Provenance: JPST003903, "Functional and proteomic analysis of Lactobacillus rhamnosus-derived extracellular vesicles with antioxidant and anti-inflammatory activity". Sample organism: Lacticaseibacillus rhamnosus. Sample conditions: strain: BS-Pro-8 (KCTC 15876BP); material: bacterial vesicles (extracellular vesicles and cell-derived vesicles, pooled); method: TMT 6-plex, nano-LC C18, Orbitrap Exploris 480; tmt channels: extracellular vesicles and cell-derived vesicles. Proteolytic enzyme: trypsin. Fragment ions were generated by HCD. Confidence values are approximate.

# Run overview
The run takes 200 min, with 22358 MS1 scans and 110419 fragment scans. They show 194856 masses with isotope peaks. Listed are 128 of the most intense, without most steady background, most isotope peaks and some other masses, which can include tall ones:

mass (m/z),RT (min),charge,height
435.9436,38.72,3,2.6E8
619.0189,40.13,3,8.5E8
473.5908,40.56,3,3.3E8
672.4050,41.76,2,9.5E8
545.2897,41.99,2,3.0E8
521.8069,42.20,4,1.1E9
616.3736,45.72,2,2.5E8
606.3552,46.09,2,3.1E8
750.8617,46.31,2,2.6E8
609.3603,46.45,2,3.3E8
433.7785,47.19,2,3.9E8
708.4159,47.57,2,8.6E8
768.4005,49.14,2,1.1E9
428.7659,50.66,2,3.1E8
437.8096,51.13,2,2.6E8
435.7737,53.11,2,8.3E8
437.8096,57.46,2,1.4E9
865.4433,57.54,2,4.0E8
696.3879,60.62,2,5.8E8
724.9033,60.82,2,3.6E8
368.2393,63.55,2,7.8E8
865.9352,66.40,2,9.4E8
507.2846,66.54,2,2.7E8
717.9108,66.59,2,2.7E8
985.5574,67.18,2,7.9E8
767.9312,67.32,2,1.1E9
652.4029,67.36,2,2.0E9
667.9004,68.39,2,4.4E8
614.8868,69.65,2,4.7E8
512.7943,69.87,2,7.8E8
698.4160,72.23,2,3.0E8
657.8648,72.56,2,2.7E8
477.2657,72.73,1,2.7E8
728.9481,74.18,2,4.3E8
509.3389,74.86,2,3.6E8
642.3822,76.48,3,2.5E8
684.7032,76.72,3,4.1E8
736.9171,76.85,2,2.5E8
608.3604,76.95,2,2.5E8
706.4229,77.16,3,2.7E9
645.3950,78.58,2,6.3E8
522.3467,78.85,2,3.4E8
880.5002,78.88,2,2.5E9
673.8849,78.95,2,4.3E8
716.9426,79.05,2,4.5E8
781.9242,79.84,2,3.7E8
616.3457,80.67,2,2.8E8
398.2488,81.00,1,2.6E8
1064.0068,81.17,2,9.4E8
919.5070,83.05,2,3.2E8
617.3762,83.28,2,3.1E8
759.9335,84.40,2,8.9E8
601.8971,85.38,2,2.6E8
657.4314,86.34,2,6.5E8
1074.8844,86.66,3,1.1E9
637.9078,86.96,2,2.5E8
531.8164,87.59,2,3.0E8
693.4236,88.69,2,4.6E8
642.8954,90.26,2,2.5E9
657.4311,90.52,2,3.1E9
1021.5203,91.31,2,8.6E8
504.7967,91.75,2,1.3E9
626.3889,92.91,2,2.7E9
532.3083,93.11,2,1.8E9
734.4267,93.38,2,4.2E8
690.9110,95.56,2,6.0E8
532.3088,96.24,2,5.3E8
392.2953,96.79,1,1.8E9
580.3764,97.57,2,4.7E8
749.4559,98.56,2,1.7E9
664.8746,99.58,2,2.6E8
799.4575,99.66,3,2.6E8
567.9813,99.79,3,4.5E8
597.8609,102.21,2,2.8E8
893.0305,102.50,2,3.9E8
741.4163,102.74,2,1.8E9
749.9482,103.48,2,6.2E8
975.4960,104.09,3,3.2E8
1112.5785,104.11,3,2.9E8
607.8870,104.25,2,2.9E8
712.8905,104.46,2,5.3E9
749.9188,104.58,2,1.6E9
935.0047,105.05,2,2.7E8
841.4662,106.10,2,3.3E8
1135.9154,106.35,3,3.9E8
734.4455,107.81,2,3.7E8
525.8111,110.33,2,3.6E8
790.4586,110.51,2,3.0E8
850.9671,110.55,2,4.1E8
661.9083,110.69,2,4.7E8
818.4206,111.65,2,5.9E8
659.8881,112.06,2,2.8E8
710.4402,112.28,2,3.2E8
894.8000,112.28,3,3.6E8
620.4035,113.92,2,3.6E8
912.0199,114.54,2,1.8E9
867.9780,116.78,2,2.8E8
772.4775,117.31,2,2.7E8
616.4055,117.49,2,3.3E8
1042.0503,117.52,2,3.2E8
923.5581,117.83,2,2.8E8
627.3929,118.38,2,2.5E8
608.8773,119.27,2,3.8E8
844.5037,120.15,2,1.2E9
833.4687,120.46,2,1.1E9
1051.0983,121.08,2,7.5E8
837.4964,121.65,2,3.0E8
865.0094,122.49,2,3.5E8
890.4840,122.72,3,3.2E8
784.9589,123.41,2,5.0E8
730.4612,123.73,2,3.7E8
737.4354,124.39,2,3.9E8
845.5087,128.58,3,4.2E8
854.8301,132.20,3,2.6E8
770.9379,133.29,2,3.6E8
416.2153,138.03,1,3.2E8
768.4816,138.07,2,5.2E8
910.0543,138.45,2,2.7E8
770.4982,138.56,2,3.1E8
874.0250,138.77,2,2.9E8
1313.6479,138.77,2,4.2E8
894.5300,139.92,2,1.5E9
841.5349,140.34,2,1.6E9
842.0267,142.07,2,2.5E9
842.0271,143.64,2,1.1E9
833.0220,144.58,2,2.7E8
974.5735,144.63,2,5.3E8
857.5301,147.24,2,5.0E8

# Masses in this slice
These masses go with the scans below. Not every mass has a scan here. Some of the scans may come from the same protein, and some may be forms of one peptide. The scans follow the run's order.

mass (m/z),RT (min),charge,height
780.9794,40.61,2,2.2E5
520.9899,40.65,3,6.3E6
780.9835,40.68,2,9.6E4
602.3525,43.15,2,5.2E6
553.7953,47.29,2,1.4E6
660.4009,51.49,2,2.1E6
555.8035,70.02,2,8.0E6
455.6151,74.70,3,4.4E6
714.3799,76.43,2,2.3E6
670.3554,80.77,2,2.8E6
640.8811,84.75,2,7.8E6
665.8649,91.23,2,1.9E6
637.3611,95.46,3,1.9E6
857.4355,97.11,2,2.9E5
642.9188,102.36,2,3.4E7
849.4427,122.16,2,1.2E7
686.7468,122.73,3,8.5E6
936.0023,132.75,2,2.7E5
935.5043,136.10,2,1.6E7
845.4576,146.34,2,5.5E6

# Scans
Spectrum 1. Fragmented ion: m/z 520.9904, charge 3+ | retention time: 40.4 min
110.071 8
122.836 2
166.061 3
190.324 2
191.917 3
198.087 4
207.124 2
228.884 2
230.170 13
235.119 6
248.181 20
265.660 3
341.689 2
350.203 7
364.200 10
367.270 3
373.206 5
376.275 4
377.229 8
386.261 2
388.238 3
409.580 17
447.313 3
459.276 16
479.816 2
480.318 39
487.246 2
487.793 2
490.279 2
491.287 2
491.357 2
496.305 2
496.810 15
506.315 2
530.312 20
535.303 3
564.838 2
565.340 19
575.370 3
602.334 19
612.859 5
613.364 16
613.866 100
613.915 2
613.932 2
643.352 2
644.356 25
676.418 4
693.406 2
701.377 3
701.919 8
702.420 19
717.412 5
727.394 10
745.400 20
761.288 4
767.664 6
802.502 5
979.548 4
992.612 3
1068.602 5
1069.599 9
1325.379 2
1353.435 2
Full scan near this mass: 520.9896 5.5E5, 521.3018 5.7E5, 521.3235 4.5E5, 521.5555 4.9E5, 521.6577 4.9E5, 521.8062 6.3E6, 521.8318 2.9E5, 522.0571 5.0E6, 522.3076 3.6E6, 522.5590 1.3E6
Top candidate: (tmt)-GVTDPEK(tmt)K(tmt)
Conf.: probable
From: GMP synthase [glutamine-hydrolyzing] (guaA, O85192)
What each peak is: intact tag (230.170), y2++ (367.270), y1 (376.275), b2 (386.261), y4++ (480.318), b4 (602.334)

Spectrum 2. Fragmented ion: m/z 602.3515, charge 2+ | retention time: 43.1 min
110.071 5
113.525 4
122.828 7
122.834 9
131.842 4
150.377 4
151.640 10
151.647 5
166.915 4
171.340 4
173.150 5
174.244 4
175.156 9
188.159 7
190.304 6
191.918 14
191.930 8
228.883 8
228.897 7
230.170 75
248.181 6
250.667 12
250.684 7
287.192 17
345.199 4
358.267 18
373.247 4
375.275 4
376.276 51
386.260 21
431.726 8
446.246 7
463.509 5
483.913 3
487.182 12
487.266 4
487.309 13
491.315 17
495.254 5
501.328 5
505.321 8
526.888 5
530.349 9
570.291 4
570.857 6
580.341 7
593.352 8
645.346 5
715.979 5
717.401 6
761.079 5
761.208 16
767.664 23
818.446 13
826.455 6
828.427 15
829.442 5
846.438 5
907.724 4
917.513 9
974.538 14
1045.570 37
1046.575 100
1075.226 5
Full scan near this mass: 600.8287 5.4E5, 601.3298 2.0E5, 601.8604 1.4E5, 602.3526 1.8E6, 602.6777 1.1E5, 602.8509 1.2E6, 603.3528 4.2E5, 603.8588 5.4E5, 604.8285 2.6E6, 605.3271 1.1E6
Top candidate: (tmt)-GVTDPEK(tmt)
Conf.: secure
From: GMP synthase [glutamine-hydrolyzing] (guaA, O85192)
What each peak is: intact tag (230.170), b1 (287.192), a2 (358.267), y1 (376.276), b2 (386.260), b3 (487.309), y2 (505.321), p-H2O++ (593.352), y4 (717.401), y5 (818.446), b6 (828.427), y6 (917.513)

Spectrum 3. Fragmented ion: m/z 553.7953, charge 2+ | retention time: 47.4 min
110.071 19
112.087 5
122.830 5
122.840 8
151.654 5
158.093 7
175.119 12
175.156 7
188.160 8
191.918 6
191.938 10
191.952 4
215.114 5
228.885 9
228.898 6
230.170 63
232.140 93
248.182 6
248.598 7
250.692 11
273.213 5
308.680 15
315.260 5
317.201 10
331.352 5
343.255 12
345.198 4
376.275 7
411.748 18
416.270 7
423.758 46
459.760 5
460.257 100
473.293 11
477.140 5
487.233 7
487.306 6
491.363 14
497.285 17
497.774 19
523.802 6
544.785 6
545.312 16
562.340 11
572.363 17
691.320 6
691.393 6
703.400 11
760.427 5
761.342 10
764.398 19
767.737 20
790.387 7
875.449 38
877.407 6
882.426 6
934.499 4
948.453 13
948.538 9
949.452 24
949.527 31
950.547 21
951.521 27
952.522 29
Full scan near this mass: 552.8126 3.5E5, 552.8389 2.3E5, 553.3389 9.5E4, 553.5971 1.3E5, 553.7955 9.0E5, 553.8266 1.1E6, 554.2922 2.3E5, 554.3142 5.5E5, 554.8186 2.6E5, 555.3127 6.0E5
Top candidate: (tmt)-SVGVMGDGR
Conf.: secure
From: GMP synthase [glutamine-hydrolyzing] (guaA, O85192)
What each peak is: imm(R-NH3) (112.087), y1-NH3 (158.093), y1 (175.119), y2-NH3 (215.114), intact tag (230.170), y2 (232.140), b1 (317.201), b2 (416.270), b3 (473.293), p-H2O++ (544.785), b4 (572.363), y7 (691.320), b5 (703.400), b6 (760.427), y8 (790.387), b7 (875.449)

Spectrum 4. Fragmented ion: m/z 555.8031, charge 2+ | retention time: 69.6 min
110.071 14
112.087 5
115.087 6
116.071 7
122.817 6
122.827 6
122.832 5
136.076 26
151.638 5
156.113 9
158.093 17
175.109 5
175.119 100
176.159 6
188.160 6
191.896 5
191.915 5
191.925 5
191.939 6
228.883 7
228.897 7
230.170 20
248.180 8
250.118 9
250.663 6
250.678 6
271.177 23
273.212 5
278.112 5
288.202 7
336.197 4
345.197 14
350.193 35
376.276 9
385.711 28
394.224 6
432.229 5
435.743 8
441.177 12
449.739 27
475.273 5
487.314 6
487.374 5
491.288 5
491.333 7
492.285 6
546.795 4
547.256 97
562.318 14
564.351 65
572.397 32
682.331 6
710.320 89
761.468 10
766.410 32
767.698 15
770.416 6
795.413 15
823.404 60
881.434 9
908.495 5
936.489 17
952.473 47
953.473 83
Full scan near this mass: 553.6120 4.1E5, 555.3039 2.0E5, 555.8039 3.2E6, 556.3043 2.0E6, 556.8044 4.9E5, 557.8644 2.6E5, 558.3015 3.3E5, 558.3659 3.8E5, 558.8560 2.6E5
Top candidate: (tmt)-DSDYILR
Conf.: secure
From: GMP synthase [glutamine-hydrolyzing] (guaA, O85192)
What each peak is: imm(R-NH3) (112.087), imm(Y) (136.076), y1-NH3 (158.093), y1 (175.119), intact tag (230.170), y2-NH3 (271.177), y2 (288.202), b1 (345.197), b2 (432.229), p-H2O++ (546.795), b3 (547.256), y4 (564.351), b4 (710.320), y6 (766.410), a5 (795.413), b5 (823.404), a6 (908.495), b6 (936.489)

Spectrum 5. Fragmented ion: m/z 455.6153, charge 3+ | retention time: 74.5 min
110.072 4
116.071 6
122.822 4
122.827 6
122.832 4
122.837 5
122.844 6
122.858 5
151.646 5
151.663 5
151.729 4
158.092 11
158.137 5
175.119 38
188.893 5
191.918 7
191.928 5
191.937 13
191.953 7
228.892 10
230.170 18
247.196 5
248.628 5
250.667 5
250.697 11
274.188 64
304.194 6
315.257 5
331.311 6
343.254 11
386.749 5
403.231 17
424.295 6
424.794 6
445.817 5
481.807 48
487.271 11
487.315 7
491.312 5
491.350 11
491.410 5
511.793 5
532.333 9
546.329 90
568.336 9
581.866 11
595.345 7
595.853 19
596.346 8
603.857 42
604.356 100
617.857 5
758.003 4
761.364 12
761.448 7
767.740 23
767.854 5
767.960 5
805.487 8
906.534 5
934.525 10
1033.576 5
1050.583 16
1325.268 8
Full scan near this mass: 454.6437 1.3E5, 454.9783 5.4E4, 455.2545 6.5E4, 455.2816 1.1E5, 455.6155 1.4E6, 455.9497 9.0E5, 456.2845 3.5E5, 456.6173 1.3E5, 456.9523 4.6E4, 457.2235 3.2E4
Top candidate: (tmt)-LFK(tmt)DEVR
Conf.: favoured
From: GMP synthase [glutamine-hydrolyzing] (guaA, O85192), if the peptide is right
What each peak is: y1-NH3 (158.092), y1 (175.119), intact tag (230.170), y2 (274.188), a1 (315.257), b1 (343.254), y3 (403.231), b3++ (424.295), b3++ iso1 (424.794), b4++ (481.807), y6++ (511.793), b5++ (546.329)

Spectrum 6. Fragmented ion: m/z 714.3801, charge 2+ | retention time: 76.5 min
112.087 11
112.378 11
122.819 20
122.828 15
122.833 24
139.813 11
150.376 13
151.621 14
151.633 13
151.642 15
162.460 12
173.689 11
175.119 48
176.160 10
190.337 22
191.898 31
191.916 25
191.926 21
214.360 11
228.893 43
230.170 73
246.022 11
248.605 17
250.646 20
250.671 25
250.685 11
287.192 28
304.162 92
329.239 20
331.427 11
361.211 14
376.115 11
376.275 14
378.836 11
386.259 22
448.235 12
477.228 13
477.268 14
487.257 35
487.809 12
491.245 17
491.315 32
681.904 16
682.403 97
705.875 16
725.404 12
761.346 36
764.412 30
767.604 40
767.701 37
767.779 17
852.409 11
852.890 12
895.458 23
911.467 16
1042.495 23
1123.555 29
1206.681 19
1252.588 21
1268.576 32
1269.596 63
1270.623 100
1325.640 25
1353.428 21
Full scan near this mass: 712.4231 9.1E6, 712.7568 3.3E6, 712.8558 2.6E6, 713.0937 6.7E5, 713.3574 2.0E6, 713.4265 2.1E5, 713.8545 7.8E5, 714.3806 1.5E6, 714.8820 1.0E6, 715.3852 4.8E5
Top candidate: (tmt)-GVASYGMISSAR
Conf.: favoured
From: tRNA-binding protein (BWR10_08380, A0AAX0K0D8), if the peptide is right
What each peak is: imm(R-NH3) (112.087), y1 (175.119), intact tag (230.170), b1 (287.192), b2 (386.259), y9-H2O++ (477.228), b6 (764.412), b7 (895.458), y10 (1042.495), y11-H2O (1123.555)

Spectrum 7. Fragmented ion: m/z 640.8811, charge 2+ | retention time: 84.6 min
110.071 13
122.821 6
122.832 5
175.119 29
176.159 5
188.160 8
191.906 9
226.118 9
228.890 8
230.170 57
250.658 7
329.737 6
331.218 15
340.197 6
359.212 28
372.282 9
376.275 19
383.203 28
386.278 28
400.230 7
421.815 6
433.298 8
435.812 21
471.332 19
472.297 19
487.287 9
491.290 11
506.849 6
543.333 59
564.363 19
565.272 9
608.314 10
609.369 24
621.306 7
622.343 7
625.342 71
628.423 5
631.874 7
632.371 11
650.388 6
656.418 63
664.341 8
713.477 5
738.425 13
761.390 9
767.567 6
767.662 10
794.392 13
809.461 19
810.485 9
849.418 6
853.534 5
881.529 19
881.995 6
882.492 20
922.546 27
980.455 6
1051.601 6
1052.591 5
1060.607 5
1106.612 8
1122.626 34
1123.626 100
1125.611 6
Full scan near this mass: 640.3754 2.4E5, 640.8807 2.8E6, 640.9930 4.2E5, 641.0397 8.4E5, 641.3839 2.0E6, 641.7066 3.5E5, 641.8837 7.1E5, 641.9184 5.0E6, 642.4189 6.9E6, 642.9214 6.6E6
Top candidate: (tmt)-ELAIPGAPQR
Conf.: secure
From: tRNA-binding protein (BWR10_08380, A0AAX0K0D8)
What each peak is: y1 (175.119), internal PQ (226.118), intact tag (230.170), a1 (331.218), b1 (359.212), y3-NH3 (383.203), y3 (400.230), b2 (472.297), b3 (543.333), y6-NH3 (608.314), y6 (625.342), a4 (628.423), p-H2O++ (631.874), p-NH3++ (632.371), b4 (656.418), y7 (738.425), y8 (809.461), b6 (810.485), a7 (853.534), b7 (881.529), y9 (922.546)

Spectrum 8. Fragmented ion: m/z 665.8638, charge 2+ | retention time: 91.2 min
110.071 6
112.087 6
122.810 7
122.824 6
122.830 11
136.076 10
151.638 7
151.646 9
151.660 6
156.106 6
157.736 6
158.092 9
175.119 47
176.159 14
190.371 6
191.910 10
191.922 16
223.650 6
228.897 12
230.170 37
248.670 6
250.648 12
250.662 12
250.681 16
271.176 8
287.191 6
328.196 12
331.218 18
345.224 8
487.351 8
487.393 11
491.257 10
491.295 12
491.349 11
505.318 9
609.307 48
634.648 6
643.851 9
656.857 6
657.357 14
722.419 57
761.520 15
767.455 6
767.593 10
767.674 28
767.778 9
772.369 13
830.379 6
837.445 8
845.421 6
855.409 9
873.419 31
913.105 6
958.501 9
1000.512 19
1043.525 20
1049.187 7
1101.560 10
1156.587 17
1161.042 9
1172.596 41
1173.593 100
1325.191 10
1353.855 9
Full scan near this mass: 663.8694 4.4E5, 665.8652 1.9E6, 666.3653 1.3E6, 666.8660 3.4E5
Top candidate: (tmt)-TYDYTIGIR
Conf.: secure
From: GMP synthase [glutamine-hydrolyzing] (guaA, O85192)
What each peak is: imm(R-NH3) (112.087), imm(Y) (136.076), y1-NH3 (158.092), y1 (175.119), intact tag (230.170), y2-NH3 (271.176), y3-NH3 (328.196), b1 (331.218), y3 (345.224), b3 (609.307), p-H2O++ (656.857), p-NH3++ (657.357), y6 (722.419), b4 (772.369), y7 (837.445), a5 (845.421), b5-H2O (855.409), b5 (873.419), y8 (1000.512), b7 (1043.525)

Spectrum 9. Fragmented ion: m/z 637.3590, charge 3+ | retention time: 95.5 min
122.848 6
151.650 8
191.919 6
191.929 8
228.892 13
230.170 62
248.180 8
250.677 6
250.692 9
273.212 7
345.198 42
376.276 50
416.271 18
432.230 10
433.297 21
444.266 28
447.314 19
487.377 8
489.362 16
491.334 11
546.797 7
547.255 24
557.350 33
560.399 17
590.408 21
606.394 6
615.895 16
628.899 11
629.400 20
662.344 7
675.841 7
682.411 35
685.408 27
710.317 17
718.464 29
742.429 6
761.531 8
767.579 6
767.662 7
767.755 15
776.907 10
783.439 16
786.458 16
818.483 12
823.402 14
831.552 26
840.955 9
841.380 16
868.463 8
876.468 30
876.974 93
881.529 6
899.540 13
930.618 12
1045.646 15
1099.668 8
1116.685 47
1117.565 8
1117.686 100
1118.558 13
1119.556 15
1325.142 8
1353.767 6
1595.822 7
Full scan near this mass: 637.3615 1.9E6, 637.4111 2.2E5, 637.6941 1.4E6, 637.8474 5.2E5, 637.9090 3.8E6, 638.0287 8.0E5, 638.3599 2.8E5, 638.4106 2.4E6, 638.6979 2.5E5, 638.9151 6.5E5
Against scan 4, the neutral mass is about 799.46 Da heavier. Recurring here: scan 4's b1, b2, b3, b4 and b5.
Top candidate: (tmt)-DSDYILREEIAK(tmt)
Conf.: secure
From: GMP synthase [glutamine-hydrolyzing] (guaA, O85192)
What each peak is: intact tag (230.170), b1 (345.198), y1 (376.276), b2 (432.230), y2 (447.314), b7++ (546.797), b3 (547.255), y3 (560.399), b9++ (675.841), y9++ (682.411), b4 (710.317), y11++ (783.439), y5 (818.483), b5 (823.402)
Another precursor seems to contribute: (tmt)-DVLQTIK(tmt), 2+, precursor 637.91. Ions: b2 (444.266), y2 (489.362), b3 (557.350), y3 (590.408), b4 (685.408), y4 (718.464), b5 (786.458), y5 (831.552), b6 (899.540), y6 (930.618)

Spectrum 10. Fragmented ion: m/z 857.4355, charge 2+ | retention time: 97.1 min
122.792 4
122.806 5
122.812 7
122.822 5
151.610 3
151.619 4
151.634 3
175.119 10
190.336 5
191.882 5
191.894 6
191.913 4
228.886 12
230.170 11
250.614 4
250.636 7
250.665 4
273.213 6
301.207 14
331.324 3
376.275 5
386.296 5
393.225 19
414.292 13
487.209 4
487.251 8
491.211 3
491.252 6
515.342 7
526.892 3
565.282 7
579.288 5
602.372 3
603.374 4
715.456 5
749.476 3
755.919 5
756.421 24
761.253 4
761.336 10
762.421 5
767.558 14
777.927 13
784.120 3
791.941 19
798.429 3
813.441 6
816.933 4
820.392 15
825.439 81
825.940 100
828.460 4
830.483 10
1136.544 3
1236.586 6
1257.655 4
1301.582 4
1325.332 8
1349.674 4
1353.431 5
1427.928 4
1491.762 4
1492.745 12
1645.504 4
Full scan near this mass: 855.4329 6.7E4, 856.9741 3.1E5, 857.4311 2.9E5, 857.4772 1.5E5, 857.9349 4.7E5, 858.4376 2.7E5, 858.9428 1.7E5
Top candidate: (tmt)-AITSIDGM(ox)TADFAR
Conf.: secure
From: GMP synthase [glutamine-hydrolyzing] (guaA, O85192)
What each peak is: y1 (175.119), intact tag (230.170), a1 (273.213), b1 (301.207), a2 (386.296), y3 (393.225), b2 (414.292), y9-H2O++ (491.211), b3 (515.342), y5 (579.288), b4 (602.372), b5 (715.456), y8-CH4SO (820.392), p-CH4SO++ (825.439), p-CH4SO++ iso1 (825.940), b6 (830.483), y12-CH4SO (1236.586), b11-CH4SO (1257.655), y13-CH4SO (1349.674)

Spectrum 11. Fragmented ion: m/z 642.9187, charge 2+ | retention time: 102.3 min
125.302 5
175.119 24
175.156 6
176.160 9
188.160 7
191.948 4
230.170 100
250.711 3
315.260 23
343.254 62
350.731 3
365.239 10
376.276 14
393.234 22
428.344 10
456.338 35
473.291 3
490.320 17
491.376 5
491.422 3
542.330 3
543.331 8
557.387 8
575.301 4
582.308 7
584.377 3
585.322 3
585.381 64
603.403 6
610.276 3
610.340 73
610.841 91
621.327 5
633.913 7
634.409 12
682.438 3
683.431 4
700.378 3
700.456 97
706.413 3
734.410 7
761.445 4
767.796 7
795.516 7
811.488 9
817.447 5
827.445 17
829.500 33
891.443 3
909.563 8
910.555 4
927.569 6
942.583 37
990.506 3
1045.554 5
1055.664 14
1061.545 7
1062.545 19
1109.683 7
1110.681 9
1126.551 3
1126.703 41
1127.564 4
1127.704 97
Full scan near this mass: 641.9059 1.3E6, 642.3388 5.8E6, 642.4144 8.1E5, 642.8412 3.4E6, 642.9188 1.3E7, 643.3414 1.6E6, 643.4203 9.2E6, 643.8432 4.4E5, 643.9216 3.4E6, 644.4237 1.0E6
Top candidate: (tmt)-LIEPLNK(tmt)
Conf.: secure
From: GMP synthase [glutamine-hydrolyzing] (guaA, O85192)
What each peak is: intact tag (230.170), a1 (315.260), b1 (343.254), y4++ (350.731), y1 (376.276), a2 (428.344), b2 (456.338), y2-NH3 (473.291), y2 (490.320), a3 (557.387), b3 (585.381), y3 (603.403), p-H2O++ (633.913), p-NH3++ (634.409), b4 (682.438), y4-NH3 (683.431), y4 (700.456), b5 (795.516), y5-H2O (811.488), y5 (829.500), b6 (909.563), y6 (942.583)

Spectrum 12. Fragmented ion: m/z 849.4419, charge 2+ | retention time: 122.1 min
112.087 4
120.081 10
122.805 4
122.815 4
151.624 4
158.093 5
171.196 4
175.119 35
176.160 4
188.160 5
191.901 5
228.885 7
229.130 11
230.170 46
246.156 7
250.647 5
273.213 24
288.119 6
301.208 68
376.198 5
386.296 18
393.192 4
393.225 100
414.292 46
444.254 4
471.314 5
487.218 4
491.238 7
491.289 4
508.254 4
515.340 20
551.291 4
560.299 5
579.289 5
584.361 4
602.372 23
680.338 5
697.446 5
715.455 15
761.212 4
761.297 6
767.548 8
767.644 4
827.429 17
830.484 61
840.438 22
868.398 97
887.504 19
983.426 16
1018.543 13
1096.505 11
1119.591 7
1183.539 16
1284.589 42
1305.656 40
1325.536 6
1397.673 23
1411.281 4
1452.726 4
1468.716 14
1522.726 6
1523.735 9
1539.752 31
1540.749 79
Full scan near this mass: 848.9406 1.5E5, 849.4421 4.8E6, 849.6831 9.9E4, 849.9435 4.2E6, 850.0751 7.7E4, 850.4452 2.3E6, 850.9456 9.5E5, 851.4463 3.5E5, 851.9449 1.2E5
Relative to scan 10, this peptide measures about 15.99 Da lighter. The peaks in common include that scan's b2, b3, b4, b5, b6, y1, y3 and y5.
Top candidate: (tmt)-AITSIDGMTADFAR
Conf.: secure
From: GMP synthase [glutamine-hydrolyzing] (guaA, O85192)
What each peak is: imm(R-NH3) (112.087), imm(F) (120.081), y1-NH3 (158.093), y1 (175.119), y2-NH3 (229.130), intact tag (230.170), y2 (246.156), a1 (273.213), internal TAD (288.119), b1 (301.208), y3-NH3 (376.198), a2 (386.296), y3 (393.225), b2 (414.292), y4 (508.254), b3 (515.340), y5 (579.289), b4-H2O (584.361), b4 (602.372), y6 (680.338), b5-H2O (697.446), b5 (715.455), b6 (830.484), p-H2O++ (840.438), y8 (868.398), b7 (887.504), y9 (983.426), b8 (1018.543), y10 (1096.505), b9 (1119.591), y11 (1183.539), y12 (1284.589), b11 (1305.656), y13 (1397.673), b12 (1452.726)

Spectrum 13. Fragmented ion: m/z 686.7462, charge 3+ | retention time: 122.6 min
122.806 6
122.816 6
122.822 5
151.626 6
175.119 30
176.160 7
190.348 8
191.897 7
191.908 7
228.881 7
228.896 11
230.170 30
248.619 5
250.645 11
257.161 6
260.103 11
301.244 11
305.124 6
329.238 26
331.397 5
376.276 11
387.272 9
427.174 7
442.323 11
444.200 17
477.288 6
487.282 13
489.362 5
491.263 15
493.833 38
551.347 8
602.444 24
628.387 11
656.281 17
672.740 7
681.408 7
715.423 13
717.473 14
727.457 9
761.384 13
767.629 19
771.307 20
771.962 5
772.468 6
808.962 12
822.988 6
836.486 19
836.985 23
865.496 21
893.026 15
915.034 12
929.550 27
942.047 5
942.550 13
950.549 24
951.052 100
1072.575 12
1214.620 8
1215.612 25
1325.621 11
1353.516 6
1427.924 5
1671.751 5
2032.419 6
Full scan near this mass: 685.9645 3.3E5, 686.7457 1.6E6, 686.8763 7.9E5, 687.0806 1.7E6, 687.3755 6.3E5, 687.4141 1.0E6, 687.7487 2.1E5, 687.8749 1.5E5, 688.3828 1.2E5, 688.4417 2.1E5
Top candidate: (tmt)-VIGEVTEDK(tmt)LEIVR
Conf.: secure
From: GMP synthase [glutamine-hydrolyzing] (guaA, O85192)
What each peak is: y1 (175.119), intact tag (230.170), y2-NH3 (257.161), a1 (301.244), b1 (329.238), y3 (387.272), b2 (442.323), y6++ (493.833), y7++ (551.347), b4 (628.387), b9++ (715.423), b5 (727.457), b10++ (771.962), b10++ iso1 (772.468), y12++ (808.962), b11++ (836.486), b11++ iso1 (836.985), y13++ (865.496), b12++ (893.026), b13++ (942.550), b8 (1072.575)

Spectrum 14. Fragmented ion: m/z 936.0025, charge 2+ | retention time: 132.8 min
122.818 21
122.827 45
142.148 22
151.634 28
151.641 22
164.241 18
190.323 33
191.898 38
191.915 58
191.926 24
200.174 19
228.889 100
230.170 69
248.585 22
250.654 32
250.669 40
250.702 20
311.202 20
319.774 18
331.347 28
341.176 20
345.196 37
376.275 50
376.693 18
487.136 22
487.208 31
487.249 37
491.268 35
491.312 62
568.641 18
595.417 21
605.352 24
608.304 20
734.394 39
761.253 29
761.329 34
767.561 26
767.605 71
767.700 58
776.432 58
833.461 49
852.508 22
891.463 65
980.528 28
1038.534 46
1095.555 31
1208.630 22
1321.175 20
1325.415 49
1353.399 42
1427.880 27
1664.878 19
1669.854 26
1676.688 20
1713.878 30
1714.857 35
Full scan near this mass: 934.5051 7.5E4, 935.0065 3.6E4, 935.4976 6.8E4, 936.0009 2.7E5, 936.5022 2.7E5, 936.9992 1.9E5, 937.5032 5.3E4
Top candidate: (tmt)-DFIEVFN(deam)EEAAK(tmt)
Conf.: secure
From: GMP synthase [glutamine-hydrolyzing] (guaA, O85192)
What each peak is: intact tag (230.170), b1 (345.196), y1 (376.275), b3 (605.352), b4 (734.394), y5 (776.432), b5 (833.461), y6 (891.463), b6 (980.528), y7 (1038.534), b7 (1095.555)

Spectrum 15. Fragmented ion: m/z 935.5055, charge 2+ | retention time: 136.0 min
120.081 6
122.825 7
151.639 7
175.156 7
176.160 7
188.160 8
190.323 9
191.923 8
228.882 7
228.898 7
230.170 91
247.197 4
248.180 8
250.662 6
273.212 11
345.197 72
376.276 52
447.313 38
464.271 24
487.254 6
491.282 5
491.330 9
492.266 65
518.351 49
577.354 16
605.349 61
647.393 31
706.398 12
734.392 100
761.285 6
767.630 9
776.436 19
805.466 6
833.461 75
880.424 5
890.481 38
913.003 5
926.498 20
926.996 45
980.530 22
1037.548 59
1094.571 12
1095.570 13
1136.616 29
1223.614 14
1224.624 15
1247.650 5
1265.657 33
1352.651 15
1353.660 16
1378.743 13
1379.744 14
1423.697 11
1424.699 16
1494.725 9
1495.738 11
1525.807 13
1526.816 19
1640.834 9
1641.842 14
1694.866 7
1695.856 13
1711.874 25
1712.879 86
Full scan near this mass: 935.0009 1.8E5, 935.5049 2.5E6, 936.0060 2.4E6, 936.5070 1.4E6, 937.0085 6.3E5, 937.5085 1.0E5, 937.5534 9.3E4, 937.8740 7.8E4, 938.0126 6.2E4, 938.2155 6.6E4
Relative to scan 14, the neutral mass is about 0.99 Da lighter. The peaks in common include that scan's b1, b3, b4, b5, b6, y1 and y5. Moved by the same mass: that scan's b7 to 1094.571, y6 to 890.481, y7 to 1037.548.
Top candidate: (tmt)-DFIEVFNEEAAK(tmt)
Conf.: secure
From: GMP synthase [glutamine-hydrolyzing] (guaA, O85192)
What each peak is: imm(F) (120.081), intact tag (230.170), b1 (345.197), y1 (376.276), y2 (447.313), a2 (464.271), b2 (492.266), y3 (518.351), a3 (577.354), b3 (605.349), y4 (647.393), a4 (706.398), b4 (734.392), y5 (776.436), a5 (805.466), b5 (833.461), y6 (890.481), p-H2O++ (926.498), p-NH3++ (926.996), b6 (980.530), y7 (1037.548), b7 (1094.571), b7 iso1 (1095.570), y8 (1136.616), b8 (1223.614), b8 iso1 (1224.624), y9-H2O (1247.650), y9 (1265.657), b9 (1352.651), b9 iso1 (1353.660), y10 (1378.743), y10 iso1 (1379.744), b10 (1423.697), b10 iso1 (1424.699), b11 (1494.725), b11 iso1 (1495.738), y11 (1525.807), y11 iso1 (1526.816)

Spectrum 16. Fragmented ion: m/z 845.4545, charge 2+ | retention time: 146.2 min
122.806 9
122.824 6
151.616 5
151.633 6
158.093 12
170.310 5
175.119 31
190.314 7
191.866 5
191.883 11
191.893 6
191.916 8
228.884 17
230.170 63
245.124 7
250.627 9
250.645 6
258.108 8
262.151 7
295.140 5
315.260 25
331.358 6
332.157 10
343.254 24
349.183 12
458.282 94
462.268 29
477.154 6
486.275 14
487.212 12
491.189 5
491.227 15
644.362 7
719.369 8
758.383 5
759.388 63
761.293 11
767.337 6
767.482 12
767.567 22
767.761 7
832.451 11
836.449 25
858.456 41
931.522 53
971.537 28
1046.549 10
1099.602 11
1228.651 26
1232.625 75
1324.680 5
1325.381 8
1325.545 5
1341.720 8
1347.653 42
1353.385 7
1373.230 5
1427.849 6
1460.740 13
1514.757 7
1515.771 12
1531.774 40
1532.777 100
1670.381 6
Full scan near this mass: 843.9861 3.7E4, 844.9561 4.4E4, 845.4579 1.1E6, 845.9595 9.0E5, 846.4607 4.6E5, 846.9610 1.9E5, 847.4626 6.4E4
Top candidate: (tmt)-IDWDVLQEISSR
Conf.: secure
From: GMP synthase [glutamine-hydrolyzing] (guaA, O85192)
What each peak is: y1-NH3 (158.093), y1 (175.119), intact tag (230.170), y2-NH3 (245.124), internal QE (258.108), y2 (262.151), a1 (315.260), y3-NH3 (332.157), b1 (343.254), y3 (349.183), b2 (458.282), y4 (462.268), b3 (644.362), y6 (719.369), b4 (759.388), y7 (832.451), p-H2O++ (836.449), b5 (858.456), y8 (931.522), b6 (971.537), y9 (1046.549), b7 (1099.602), b8 (1228.651), y10 (1232.625), b9 (1341.720), y11 (1347.653)

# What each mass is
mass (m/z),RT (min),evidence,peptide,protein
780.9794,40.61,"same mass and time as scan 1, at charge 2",(tmt)-GVTDPEK(tmt)K(tmt),guaA
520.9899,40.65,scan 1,(tmt)-GVTDPEK(tmt)K(tmt),guaA
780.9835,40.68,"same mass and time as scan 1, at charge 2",(tmt)-GVTDPEK(tmt)K(tmt),guaA
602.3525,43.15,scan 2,(tmt)-GVTDPEK(tmt),guaA
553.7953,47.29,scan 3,(tmt)-SVGVMGDGR,guaA
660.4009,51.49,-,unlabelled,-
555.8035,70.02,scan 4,(tmt)-DSDYILR,guaA
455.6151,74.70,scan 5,(tmt)-LFK(tmt)DEVR (uncertain),"guaA, if the peptide is right"
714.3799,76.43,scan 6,(tmt)-GVASYGMISSAR (uncertain),"tRNA-binding protein (A0AAX0K0D8), if the peptide is right"
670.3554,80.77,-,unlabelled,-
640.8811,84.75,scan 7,(tmt)-ELAIPGAPQR,tRNA-binding protein (A0AAX0K0D8)
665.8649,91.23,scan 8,(tmt)-TYDYTIGIR,guaA
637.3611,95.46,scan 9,(tmt)-DSDYILREEIAK(tmt),guaA
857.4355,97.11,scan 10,(tmt)-AITSIDGM(ox)TADFAR,guaA
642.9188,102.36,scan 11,(tmt)-LIEPLNK(tmt),guaA
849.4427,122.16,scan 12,(tmt)-AITSIDGMTADFAR,guaA
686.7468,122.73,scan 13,(tmt)-VIGEVTEDK(tmt)LEIVR,guaA
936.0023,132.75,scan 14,(tmt)-DFIEVFN(deam)EEAAK(tmt),guaA
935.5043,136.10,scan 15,(tmt)-DFIEVFNEEAAK(tmt),guaA
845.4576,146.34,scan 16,(tmt)-IDWDVLQEISSR,guaA

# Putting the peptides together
- Scans 1, 2, 3, 4, 8, 9, 10, 11, 12, 13, 14, 15 and 16: 11 peptides of GMP synthase [glutamine-hydrolyzing] (guaA, O85192). These scans cover residues 295-302, 309-320, 364-370, 404-429 and 448-491 of its 517 residues. Scan 5 may belong here too.